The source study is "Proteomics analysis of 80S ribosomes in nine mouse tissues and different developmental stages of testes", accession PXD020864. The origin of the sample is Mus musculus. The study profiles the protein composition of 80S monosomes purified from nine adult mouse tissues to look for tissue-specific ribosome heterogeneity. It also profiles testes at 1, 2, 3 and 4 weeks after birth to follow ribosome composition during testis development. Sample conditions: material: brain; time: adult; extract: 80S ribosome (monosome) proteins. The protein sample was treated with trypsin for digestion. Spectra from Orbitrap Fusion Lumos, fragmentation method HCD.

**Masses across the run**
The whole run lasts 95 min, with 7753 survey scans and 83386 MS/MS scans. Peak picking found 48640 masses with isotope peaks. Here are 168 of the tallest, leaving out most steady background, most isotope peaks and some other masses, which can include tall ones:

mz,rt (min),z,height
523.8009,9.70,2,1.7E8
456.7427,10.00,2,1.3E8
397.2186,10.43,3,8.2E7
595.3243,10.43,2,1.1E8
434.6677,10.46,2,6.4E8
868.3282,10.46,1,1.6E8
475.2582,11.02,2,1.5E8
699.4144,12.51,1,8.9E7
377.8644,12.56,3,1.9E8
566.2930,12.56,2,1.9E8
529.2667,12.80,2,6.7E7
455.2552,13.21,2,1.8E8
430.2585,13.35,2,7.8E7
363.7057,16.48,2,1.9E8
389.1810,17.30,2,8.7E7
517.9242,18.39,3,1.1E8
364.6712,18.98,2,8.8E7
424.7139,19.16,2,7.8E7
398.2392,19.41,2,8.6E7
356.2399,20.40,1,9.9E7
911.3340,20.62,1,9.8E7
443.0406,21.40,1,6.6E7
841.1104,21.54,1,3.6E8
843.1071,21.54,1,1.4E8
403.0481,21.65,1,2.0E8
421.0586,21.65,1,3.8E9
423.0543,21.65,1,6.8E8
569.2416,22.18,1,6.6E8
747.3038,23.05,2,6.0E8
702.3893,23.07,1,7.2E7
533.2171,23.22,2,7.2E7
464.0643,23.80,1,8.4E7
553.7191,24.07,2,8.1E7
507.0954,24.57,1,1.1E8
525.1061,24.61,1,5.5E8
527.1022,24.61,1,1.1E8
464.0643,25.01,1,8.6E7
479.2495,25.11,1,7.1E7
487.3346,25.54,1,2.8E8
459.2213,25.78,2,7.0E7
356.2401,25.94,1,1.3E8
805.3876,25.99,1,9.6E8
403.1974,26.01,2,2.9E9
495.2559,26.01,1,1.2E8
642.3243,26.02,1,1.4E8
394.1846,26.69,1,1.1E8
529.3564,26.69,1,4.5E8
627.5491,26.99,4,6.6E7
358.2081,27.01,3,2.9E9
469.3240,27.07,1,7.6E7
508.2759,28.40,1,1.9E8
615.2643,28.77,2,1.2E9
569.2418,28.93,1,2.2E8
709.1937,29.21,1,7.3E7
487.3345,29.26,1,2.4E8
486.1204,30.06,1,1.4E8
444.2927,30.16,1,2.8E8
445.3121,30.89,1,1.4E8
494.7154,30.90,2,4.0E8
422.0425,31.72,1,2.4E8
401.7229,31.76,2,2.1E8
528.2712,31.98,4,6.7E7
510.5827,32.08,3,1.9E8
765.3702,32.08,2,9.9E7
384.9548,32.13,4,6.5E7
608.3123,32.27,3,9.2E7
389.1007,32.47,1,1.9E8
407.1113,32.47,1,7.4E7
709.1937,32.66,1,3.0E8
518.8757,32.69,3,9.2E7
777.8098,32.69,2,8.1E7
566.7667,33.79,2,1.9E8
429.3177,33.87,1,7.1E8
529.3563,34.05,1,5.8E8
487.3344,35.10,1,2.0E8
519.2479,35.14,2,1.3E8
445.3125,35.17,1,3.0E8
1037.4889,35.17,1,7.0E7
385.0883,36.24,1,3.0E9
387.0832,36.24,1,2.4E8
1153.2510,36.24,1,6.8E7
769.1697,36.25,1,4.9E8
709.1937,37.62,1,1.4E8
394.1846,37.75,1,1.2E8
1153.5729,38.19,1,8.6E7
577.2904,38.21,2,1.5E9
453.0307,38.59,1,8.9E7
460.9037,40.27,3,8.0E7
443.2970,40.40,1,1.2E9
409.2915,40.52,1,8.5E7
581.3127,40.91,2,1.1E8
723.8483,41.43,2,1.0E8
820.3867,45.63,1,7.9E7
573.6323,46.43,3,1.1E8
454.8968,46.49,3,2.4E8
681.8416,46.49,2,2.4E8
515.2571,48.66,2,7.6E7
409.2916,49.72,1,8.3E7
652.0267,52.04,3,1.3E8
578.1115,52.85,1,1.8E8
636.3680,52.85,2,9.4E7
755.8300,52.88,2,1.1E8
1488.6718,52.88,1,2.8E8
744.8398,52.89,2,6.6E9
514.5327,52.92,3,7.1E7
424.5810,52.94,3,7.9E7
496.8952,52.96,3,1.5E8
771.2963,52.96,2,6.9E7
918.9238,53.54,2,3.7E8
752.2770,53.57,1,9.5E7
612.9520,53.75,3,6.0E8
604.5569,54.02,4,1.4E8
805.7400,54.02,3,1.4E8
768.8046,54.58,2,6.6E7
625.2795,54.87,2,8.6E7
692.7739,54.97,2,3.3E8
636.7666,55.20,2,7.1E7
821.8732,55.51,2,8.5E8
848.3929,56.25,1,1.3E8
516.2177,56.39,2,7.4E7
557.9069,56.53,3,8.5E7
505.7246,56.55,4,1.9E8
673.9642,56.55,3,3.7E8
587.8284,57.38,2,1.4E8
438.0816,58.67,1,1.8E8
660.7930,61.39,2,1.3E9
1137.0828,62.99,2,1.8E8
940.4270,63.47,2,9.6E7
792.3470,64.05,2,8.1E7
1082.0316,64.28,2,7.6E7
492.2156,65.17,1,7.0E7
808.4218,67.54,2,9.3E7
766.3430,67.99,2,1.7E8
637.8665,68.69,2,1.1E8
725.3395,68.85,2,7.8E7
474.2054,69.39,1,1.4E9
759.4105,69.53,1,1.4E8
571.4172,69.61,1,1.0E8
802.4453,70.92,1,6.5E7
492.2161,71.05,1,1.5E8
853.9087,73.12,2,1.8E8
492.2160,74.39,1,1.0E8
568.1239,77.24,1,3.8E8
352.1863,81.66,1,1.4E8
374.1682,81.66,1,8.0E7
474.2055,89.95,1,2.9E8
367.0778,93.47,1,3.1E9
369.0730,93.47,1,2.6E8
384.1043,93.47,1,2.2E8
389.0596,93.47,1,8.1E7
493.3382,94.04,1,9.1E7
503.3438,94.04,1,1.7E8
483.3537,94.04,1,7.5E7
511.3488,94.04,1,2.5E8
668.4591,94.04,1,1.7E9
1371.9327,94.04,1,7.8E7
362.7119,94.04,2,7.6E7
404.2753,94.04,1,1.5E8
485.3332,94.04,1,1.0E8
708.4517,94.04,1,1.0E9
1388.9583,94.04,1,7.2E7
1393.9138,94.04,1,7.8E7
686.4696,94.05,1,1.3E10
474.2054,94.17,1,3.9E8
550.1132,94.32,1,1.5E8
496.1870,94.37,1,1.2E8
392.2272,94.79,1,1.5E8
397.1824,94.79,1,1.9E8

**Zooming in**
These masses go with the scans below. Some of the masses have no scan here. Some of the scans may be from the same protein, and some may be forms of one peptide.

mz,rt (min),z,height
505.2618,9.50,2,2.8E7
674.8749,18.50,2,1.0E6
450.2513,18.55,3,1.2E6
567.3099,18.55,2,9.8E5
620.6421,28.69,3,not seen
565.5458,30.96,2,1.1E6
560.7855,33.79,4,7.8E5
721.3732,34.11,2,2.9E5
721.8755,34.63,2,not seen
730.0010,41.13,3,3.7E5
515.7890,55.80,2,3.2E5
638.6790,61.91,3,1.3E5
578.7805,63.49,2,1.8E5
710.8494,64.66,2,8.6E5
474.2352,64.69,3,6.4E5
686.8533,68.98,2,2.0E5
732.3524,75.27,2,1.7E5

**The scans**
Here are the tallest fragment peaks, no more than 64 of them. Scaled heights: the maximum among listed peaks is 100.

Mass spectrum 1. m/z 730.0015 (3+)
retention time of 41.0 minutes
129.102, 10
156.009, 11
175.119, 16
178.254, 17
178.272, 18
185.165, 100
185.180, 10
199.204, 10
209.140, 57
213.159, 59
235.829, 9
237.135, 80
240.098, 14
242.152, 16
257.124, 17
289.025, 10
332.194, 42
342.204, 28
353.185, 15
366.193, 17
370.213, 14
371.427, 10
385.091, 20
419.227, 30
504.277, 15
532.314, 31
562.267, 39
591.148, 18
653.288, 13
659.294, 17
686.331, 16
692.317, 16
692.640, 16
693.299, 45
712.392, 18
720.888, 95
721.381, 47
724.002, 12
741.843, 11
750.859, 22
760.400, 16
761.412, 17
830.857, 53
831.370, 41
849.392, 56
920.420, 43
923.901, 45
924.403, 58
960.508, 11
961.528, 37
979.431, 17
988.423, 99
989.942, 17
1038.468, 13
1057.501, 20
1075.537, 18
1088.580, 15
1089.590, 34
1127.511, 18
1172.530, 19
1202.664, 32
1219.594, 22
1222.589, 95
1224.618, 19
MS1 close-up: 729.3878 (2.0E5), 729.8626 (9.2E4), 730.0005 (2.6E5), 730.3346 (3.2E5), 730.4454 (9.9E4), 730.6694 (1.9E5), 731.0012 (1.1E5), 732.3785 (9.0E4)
ID: LVEWC(cam)EAKDHAGVMGESNR, high
Protein: Rap1 GTPase-GDP dissociation stimulator 1 (Rap1gds1, E9Q912)
Fragment matches: 175.12 (y(1)+); 185.17 (a(2)+); 213.16 (b(2)+); 342.20 (b(3)+); 562.27 (y(5)+); 686.33 (y(13)++); 693.30 (y(6)+); 724.00 (p-H2O+++); 741.84 (y(14)-H2O++); 750.86 (y(14)++); 830.86 (y(15)++); 831.37 (y(8)-H2O+); 849.39 (y(8)+); 920.42 (y(9)+); 923.90 (y(16)++); 924.40 (y(16)++ M+1); 979.43 (y(17)-H2O++); 988.42 (y(17)++); 1057.50 (y(10)+); 1172.53 (y(11)+)
Another precursor seems to contribute: QQIQSIQQSIER [z=2] - 257.12 (b(2)+); 504.28 (y(4)+); 760.40 (y(6)+); 960.51 (y(8)+); 1088.58 (y(9)+)

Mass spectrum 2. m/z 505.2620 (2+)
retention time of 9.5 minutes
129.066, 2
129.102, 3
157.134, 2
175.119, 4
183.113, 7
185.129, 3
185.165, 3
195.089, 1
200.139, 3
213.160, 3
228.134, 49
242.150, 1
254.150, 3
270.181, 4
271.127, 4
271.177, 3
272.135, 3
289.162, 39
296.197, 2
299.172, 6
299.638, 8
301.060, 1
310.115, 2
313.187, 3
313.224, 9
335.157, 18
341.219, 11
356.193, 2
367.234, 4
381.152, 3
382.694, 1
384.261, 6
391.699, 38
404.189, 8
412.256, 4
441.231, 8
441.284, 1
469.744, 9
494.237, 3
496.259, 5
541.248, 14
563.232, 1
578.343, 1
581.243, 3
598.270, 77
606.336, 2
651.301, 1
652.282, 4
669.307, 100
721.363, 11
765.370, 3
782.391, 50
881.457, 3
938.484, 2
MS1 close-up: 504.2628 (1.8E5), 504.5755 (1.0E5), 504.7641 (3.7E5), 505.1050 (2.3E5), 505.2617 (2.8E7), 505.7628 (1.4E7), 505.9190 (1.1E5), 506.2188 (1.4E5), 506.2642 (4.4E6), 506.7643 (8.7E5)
ID: AGVLAGHDNR, high
Protein: Guanine nucleotide-binding protein G(I)/G(S)/G(T) subunit beta-2 (Gnb2, P62880) (or a close relative)
Fragment matches: 129.07 (b(2)+); 157.13 (int(LA-CO)); 175.12 (y(1)+); 185.13 (int(LA)); 185.17 (int(VL-CO)); 195.09 (int(GH)); 200.14 (a(3)+); 213.16 (int(VL)); 228.13 (b(3)+); 242.15 (int(LAG)); 270.18 (int(GVL)); 272.14 (y(2)-NH3+); 289.16 (y(2)+); 299.64 (y(5)++); 310.12 (int(GHD)); 313.22 (a(4)+); 335.16 (y(6)++); 341.22 (b(4)+); 381.15 (int(AGHD)); 382.69 (y(7)-H2O++); 384.26 (a(5)+); 391.70 (y(7)++); 404.19 (y(3)+); 412.26 (b(5)+); 441.23 (y(8)++); 469.74 (y(9)++); 496.26 (p-H2O++); 541.25 (y(4)+); 578.34 (a(7)+); 581.24 (y(5)-NH3+); 598.27 (y(5)+); 606.34 (b(7)+); 651.30 (y(6)-H2O+); 652.28 (y(6)-NH3+); 669.31 (y(6)+); 721.36 (b(8)+); 765.37 (y(7)-NH3+); 782.39 (y(7)+); 881.46 (y(8)+); 938.48 (y(9)+)

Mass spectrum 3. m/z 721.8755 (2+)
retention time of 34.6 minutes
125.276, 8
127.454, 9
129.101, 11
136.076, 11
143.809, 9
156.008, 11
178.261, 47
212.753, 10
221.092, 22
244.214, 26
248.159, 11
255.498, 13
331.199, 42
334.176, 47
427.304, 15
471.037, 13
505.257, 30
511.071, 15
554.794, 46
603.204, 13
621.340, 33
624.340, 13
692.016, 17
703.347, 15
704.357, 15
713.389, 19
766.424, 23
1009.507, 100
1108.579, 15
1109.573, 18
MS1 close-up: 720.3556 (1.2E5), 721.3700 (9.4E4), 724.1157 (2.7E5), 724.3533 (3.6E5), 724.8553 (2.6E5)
ID: YGLVGGEGGKTTFR picked at isotope +1, fairly high
Protein: Tenascin-R (Tnr, Q8BYI9)
Fragment matches: 136.08 (Imm-Y); 221.09 (b(2)+); 331.20 (int(KTT)); 334.18 (b(3)+); 505.26 (y(10)++); 554.79 (y(11)++); 766.42 (y(7)+); 1009.51 (y(10)+); 1108.58 (y(11)+); 1109.57 (y(11)+ M+1)

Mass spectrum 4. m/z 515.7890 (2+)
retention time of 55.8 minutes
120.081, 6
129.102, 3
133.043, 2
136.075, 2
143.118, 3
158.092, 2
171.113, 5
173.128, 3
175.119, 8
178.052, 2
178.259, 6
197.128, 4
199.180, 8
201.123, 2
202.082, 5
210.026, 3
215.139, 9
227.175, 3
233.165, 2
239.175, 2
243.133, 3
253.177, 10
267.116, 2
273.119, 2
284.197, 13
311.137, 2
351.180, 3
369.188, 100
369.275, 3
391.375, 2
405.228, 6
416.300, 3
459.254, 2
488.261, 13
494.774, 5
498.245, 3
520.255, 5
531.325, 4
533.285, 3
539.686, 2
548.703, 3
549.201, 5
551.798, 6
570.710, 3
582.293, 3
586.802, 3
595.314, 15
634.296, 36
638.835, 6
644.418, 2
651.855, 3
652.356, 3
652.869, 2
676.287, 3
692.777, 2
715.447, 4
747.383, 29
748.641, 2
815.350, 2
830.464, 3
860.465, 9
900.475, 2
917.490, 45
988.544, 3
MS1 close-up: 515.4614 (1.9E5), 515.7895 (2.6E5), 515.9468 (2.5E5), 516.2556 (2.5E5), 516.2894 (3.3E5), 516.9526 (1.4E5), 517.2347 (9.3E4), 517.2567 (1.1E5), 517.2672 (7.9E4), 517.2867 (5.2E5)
ID: IGLINDMVR, high
Protein: Eukaryotic translation initiation factor 3 subunit A (Eif3a, P23116)
Fragment matches: 143.12 (a(2)+); 158.09 (y(1)-NH3+); 171.11 (b(2)+); 175.12 (y(1)+); 284.20 (b(3)+); 405.23 (y(3)+); 459.25 (y(8)++); 520.26 (y(4)+); 634.30 (y(5)+); 747.38 (y(6)+); 860.47 (y(7)+); 917.49 (y(8)+)

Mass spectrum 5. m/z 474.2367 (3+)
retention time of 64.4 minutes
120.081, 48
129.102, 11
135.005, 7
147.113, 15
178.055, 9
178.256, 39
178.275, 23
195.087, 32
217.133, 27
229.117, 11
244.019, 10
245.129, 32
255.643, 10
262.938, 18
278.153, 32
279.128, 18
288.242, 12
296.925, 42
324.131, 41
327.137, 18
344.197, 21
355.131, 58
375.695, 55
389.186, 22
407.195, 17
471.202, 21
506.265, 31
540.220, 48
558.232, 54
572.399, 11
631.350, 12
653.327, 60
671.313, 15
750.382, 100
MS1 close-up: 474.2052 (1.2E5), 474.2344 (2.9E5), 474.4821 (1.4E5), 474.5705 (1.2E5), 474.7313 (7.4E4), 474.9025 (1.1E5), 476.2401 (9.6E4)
ID: GHEFSIPFVEMK, high
Protein: Tenascin-R (Tnr, Q8BYI9)
Fragment matches: 120.08 (Imm-F); 129.10 (y(1)-H2O+); 147.11 (y(1)+); 195.09 (b(2)+); 217.13 (int(PF-CO)); 229.12 (int(VE)); 245.13 (int(PF)); 278.15 (y(2)+); 324.13 (b(3)+); 344.20 (int(PFV)); 375.70 (y(6)++); 389.19 (y(3)-H2O+); 407.20 (y(3)+); 471.20 (b(4)+); 506.27 (y(4)+); 540.22 (b(5)-H2O+); 558.23 (b(5)+); 653.33 (y(5)+); 671.31 (b(6)+); 750.38 (y(6)+)

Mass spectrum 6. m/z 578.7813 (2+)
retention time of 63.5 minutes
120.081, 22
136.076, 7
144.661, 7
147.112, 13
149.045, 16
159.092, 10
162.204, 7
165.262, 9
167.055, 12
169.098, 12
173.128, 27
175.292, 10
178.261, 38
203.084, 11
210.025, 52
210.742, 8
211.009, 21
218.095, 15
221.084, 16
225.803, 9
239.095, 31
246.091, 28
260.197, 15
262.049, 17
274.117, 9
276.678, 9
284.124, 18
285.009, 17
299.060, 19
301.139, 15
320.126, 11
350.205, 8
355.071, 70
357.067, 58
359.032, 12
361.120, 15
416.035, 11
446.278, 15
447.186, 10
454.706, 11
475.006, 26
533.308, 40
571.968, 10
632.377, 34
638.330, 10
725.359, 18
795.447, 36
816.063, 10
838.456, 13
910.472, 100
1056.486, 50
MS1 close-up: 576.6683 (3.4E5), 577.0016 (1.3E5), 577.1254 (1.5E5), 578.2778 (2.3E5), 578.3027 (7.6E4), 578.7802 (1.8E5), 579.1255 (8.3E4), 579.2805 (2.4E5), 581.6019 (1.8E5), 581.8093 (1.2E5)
ID: NMDMEKFLK picked at isotope +1, fairly high
Protein: Atrial natriuretic peptide-converting enzyme (Corin, Q9Z319)
Fragment matches: 120.08 (Imm-F); 147.11 (y(1)+); 218.10 (a(2)+); 246.09 (b(2)+); 260.20 (y(2)+); 361.12 (b(3)+); 795.45 (y(6)+); 910.47 (y(7)+)

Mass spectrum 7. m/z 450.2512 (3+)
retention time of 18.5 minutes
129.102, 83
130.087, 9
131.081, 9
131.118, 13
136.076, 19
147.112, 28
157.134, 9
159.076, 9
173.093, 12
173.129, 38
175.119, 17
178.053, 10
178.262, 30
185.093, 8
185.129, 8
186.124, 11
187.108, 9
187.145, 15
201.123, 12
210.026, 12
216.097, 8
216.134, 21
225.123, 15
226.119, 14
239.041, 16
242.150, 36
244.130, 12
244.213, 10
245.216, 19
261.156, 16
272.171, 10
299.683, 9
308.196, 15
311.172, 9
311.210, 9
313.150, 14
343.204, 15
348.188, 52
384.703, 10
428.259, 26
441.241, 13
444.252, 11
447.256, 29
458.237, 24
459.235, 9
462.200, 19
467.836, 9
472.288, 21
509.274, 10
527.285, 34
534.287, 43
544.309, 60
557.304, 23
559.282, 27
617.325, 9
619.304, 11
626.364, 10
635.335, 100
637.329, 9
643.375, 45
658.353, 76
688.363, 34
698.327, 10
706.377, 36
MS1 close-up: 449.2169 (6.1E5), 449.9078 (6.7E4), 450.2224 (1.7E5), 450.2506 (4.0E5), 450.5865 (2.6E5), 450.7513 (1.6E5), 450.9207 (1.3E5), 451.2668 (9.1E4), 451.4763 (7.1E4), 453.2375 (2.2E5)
ID: SKLTNVATSVSNK, high
Protein: Vesicular inhibitory amino acid transporter (Slc32a1, O35633)
Fragment matches: 129.10 (y(1)-H2O+); 130.09 (y(1)-NH3+); 131.08 (y(2)++); 147.11 (y(1)+); 173.09 (int(AT)); 187.11 (int(SV)); 216.10 (int(TN)); 216.13 (b(2)+); 244.13 (y(2)-NH3+); 261.16 (y(2)+); 311.21 (b(3)-H2O+); 348.19 (y(3)+); 444.25 (p-H2O+++); 447.26 (y(4)+); 527.29 (b(5)-NH3+); 534.29 (y(5)+); 544.31 (b(5)+); 617.33 (y(6)-H2O+); 635.34 (y(6)+); 643.38 (b(6)+); 688.36 (y(7)-H2O+); 706.38 (y(7)+)

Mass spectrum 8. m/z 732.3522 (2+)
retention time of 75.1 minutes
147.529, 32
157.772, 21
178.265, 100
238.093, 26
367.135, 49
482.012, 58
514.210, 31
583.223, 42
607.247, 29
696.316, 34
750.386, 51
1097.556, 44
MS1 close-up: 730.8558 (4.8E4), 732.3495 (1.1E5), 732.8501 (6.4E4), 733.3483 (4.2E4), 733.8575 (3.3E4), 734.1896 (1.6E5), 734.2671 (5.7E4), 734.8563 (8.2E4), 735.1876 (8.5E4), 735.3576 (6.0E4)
ID: (carb)-GHEFSIPFVEMK, low
Protein: Tenascin-R (Tnr, Q8BYI9), if the peptide is right
Fragment matches: 238.09 (b(2)+); 367.14 (b(3)+); 514.21 (b(4)+); 583.22 (b(5)-H2O+); 696.32 (b(6)-H2O+); 750.39 (y(6)+); 1097.56 (y(9)+)

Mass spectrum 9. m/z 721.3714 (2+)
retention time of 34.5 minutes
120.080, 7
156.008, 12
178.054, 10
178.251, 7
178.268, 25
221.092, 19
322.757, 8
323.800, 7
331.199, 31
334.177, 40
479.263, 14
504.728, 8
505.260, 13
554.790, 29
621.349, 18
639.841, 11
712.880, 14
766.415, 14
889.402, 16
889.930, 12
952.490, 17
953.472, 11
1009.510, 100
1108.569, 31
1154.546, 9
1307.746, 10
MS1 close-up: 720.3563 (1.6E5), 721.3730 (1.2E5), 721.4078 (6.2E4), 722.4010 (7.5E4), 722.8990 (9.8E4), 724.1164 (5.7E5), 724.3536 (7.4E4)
ID: YGLVGGEGGKTTFR, fairly high
Protein: Tenascin-R (Tnr, Q8BYI9)
Fragment matches: 120.08 (Imm-F); 221.09 (b(2)+); 331.20 (int(KTT)); 334.18 (b(3)+); 505.26 (y(10)++); 554.79 (y(11)++); 639.84 (y(13)++); 766.42 (y(7)+); 952.49 (y(9)+); 1009.51 (y(10)+); 1108.57 (y(11)+)

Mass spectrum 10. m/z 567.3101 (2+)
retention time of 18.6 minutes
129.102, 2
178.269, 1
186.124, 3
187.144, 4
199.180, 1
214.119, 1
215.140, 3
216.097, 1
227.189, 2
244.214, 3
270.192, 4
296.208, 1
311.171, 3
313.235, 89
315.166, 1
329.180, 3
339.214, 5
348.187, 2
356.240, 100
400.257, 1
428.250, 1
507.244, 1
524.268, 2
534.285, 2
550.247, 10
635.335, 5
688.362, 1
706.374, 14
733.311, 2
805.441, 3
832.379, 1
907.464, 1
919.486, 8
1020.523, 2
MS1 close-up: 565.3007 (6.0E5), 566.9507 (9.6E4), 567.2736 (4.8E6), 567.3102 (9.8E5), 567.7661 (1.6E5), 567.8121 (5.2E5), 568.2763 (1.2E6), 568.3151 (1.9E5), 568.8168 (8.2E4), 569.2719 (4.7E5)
Compared with scan 7, this peptide measures about 215.13 Da lighter. The peaks in common include scan 7's y(3)+, y(5)+, y(6)+ and y(7)+. Moved by the same mass: scan 7's b(5)+ to 329.18 (b(3)+ here), b(6)+ to 428.25 (b(4)+ here).
ID: LTNVATSVSNK, high
Protein: Vesicular inhibitory amino acid transporter (Slc32a1, O35633)
Fragment matches: 129.10 (y(1)-H2O+); 187.14 (a(2)+); 215.14 (b(2)+); 311.17 (b(3)-H2O+); 329.18 (b(3)+); 348.19 (y(3)+); 400.26 (a(4)+); 428.25 (b(4)+); 534.29 (y(5)+); 635.34 (y(6)+); 688.36 (y(7)-H2O+); 706.37 (y(7)+); 805.44 (y(8)+); 919.49 (y(9)+); 1020.52 (y(10)+)

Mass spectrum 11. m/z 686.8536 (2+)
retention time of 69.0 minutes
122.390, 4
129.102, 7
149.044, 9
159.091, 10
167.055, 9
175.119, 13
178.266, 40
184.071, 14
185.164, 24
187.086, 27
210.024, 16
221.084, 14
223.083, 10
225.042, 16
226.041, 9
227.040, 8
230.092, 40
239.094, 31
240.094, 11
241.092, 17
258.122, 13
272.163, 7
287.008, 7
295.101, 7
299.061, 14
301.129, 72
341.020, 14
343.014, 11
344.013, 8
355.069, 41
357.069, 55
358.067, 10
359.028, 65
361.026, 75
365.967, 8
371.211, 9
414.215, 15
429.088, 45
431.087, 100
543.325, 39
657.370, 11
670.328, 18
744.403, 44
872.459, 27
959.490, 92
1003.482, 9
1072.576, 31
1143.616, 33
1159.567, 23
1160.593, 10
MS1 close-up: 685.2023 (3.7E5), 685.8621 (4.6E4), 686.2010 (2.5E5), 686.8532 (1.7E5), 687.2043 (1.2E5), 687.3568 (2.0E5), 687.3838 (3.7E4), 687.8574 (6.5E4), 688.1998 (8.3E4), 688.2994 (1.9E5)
ID: (carb)-WALSQSNPSALR, fairly high
Protein: Transitional endoplasmic reticulum ATPase (Vcp, Q01853)
Fragment matches: 159.09 (Imm-W); 175.12 (y(1)+); 230.09 (b(1)+); 272.16 (int(ALS)); 301.13 (b(2)+); 414.22 (b(3)+); 543.33 (y(5)+); 657.37 (y(6)+); 744.40 (y(7)+); 872.46 (y(8)+); 959.49 (y(9)+); 1072.58 (y(10)+); 1143.62 (y(11)+)

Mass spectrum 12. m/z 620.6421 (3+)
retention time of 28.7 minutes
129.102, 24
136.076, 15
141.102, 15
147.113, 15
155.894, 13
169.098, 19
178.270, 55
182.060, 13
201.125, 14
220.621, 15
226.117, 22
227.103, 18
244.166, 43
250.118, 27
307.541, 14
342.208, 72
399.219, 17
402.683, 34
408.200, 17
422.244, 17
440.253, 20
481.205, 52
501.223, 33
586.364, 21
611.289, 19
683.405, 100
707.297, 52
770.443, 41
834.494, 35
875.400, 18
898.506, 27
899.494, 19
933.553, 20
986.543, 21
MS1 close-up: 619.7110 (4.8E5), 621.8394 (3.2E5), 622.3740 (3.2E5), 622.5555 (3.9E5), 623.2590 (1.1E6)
ID: VN(deam)HEPEPASGASPGATIPK, fairly high
Protein: Myc box-dependent-interacting protein 1 (Bin1, O08539)
Fragment matches: 129.10 (y(1)-H2O+); 141.10 (int(PA-CO)); 147.11 (y(1)+); 169.10 (int(PA)); 226.12 (int(PGA)); 227.10 (int(EP)); 244.17 (y(2)+); 342.21 (y(7)++); 402.68 (b(7)++); 440.25 (int(PGATI)); 481.21 (b(4)+); 501.22 (b(10)-H2O++); 586.36 (y(6)+); 683.41 (y(7)+); 707.30 (b(6)+); 770.44 (y(8)+); 875.40 (b(8)+); 898.51 (y(10)+)

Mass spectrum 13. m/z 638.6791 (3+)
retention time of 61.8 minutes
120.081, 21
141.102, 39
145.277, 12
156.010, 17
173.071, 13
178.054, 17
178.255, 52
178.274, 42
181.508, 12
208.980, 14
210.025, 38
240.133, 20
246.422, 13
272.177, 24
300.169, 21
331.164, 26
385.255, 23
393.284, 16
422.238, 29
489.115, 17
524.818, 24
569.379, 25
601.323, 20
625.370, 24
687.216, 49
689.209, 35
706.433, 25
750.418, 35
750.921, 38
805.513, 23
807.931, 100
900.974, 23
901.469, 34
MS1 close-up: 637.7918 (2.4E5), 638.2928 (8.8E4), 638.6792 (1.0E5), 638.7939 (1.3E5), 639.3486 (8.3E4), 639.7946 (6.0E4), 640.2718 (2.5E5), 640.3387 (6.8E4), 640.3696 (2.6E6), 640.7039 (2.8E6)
ID: IWDSYTTNKVHAIPLR, high
Protein: Guanine nucleotide-binding protein G(I)/G(S)/G(T) subunit beta-2 (Gnb2, P62880) (or a close relative)
Fragment matches: 272.18 (a(2)+); 300.17 (b(2)+); 385.26 (y(3)+); 569.38 (y(5)+); 625.37 (y(11)++); 706.43 (y(6)+); 750.42 (y(13)++); 750.92 (y(13)++ M+1); 807.93 (y(14)++); 900.97 (y(15)++); 901.47 (y(15)++ M+1)

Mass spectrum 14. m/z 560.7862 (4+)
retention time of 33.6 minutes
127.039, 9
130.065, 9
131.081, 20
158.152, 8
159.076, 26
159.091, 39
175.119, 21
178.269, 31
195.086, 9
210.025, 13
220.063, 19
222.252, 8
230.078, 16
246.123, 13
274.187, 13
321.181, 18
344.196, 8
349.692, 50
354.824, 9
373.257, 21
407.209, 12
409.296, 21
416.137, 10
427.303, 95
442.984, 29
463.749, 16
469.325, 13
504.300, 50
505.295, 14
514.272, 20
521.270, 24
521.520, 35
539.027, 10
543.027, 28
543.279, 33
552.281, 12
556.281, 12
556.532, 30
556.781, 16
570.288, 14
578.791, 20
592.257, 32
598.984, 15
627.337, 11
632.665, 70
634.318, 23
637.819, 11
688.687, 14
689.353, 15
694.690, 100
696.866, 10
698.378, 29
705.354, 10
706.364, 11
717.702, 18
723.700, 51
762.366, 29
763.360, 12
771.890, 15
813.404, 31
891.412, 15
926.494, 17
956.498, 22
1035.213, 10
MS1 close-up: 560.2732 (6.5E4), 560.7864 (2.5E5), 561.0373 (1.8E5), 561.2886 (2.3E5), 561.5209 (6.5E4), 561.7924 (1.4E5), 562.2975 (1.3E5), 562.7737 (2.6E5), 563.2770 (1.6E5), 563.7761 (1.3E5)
ID: ASWTRPEKQETLDGHMVVR, high
Protein: Neural cell adhesion molecule 1 (Ncam1, A0A0A6YY91)
Fragment matches: 131.08 (a(2)+); 159.08 (b(2)+); 159.09 (Imm-W); 175.12 (y(1)+); 195.09 (int(GH)); 274.19 (y(2)+); 321.18 (y(5)++); 349.69 (y(6)++); 373.26 (y(3)+); 407.21 (y(7)++); 463.75 (y(8)++); 504.30 (y(4)+); 514.27 (y(9)++); 521.27 (y(17)++++); 521.52 (y(17)++++ M+1); 543.03 (y(18)++++); 543.28 (y(18)++++ M+1); 556.28 (p-H2O++++); 556.53 (p-NH3++++); 556.78 (p-NH3++++ M+1); 570.29 (y(10)-NH3++); 578.79 (y(10)++); 598.98 (y(15)+++); 632.67 (y(16)+++); 634.32 (y(11)-NH3++); 689.35 (b(18)+++); 694.69 (y(17)+++); 698.38 (y(6)+); 705.35 (b(12)-H2O++); 723.70 (y(18)+++); 763.36 (b(13)-NH3++); 771.89 (b(13)++); 813.40 (y(7)+); 926.49 (y(8)+); 956.50 (b(8)+)

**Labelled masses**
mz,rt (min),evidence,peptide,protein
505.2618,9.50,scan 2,AGVLAGHDNR,Gnb2 (or a close relative)
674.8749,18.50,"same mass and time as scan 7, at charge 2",SKLTNVATSVSNK,Slc32a1
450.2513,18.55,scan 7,SKLTNVATSVSNK,Slc32a1
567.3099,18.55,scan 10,LTNVATSVSNK,Slc32a1
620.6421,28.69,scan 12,VN(deam)HEPEPASGASPGATIPK,Bin1
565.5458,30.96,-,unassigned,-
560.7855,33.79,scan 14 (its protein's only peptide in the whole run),ASWTRPEKQETLDGHMVVR,Ncam1 (rests on one peptide)
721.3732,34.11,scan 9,YGLVGGEGGKTTFR,Tnr
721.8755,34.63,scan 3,YGLVGGEGGKTTFR picked at isotope +1,Tnr
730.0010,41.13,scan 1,LVEWC(cam)EAKDHAGVMGESNR,Rap1gds1
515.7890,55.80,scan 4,IGLINDMVR,Eif3a
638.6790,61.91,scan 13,IWDSYTTNKVHAIPLR,Gnb2 (or a close relative)
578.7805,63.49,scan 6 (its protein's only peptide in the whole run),NMDMEKFLK picked at isotope +1,Corin (rests on one peptide)
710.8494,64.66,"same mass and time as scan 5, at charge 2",GHEFSIPFVEMK,Tnr
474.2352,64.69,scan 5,GHEFSIPFVEMK,Tnr
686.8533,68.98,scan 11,(carb)-WALSQSNPSALR,Vcp
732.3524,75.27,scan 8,(carb)-GHEFSIPFVEMK (only a guess),"Tnr, if the peptide is right"

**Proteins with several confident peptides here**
- Scans 2 and 13: 2 peptides of Guanine nucleotide-binding protein G(I)/G(S)/G(T) subunit beta-2 (Gnb2, P62880). These scans cover residues 81-96 and 305-314 of its 340 residues. Each could also come from a close relative.
- Scans 3, 5 and 9: 2 peptides of Tenascin-R (Tnr, Q8BYI9). These scans cover residues 538-551 and 1328-1339 of its 1358 residues. Scan 8 may belong here too.
- Scans 7 and 10: 2 peptides of Vesicular inhibitory amino acid transporter (Slc32a1, O35633). These scans cover residues 7-19 of its 525 residues.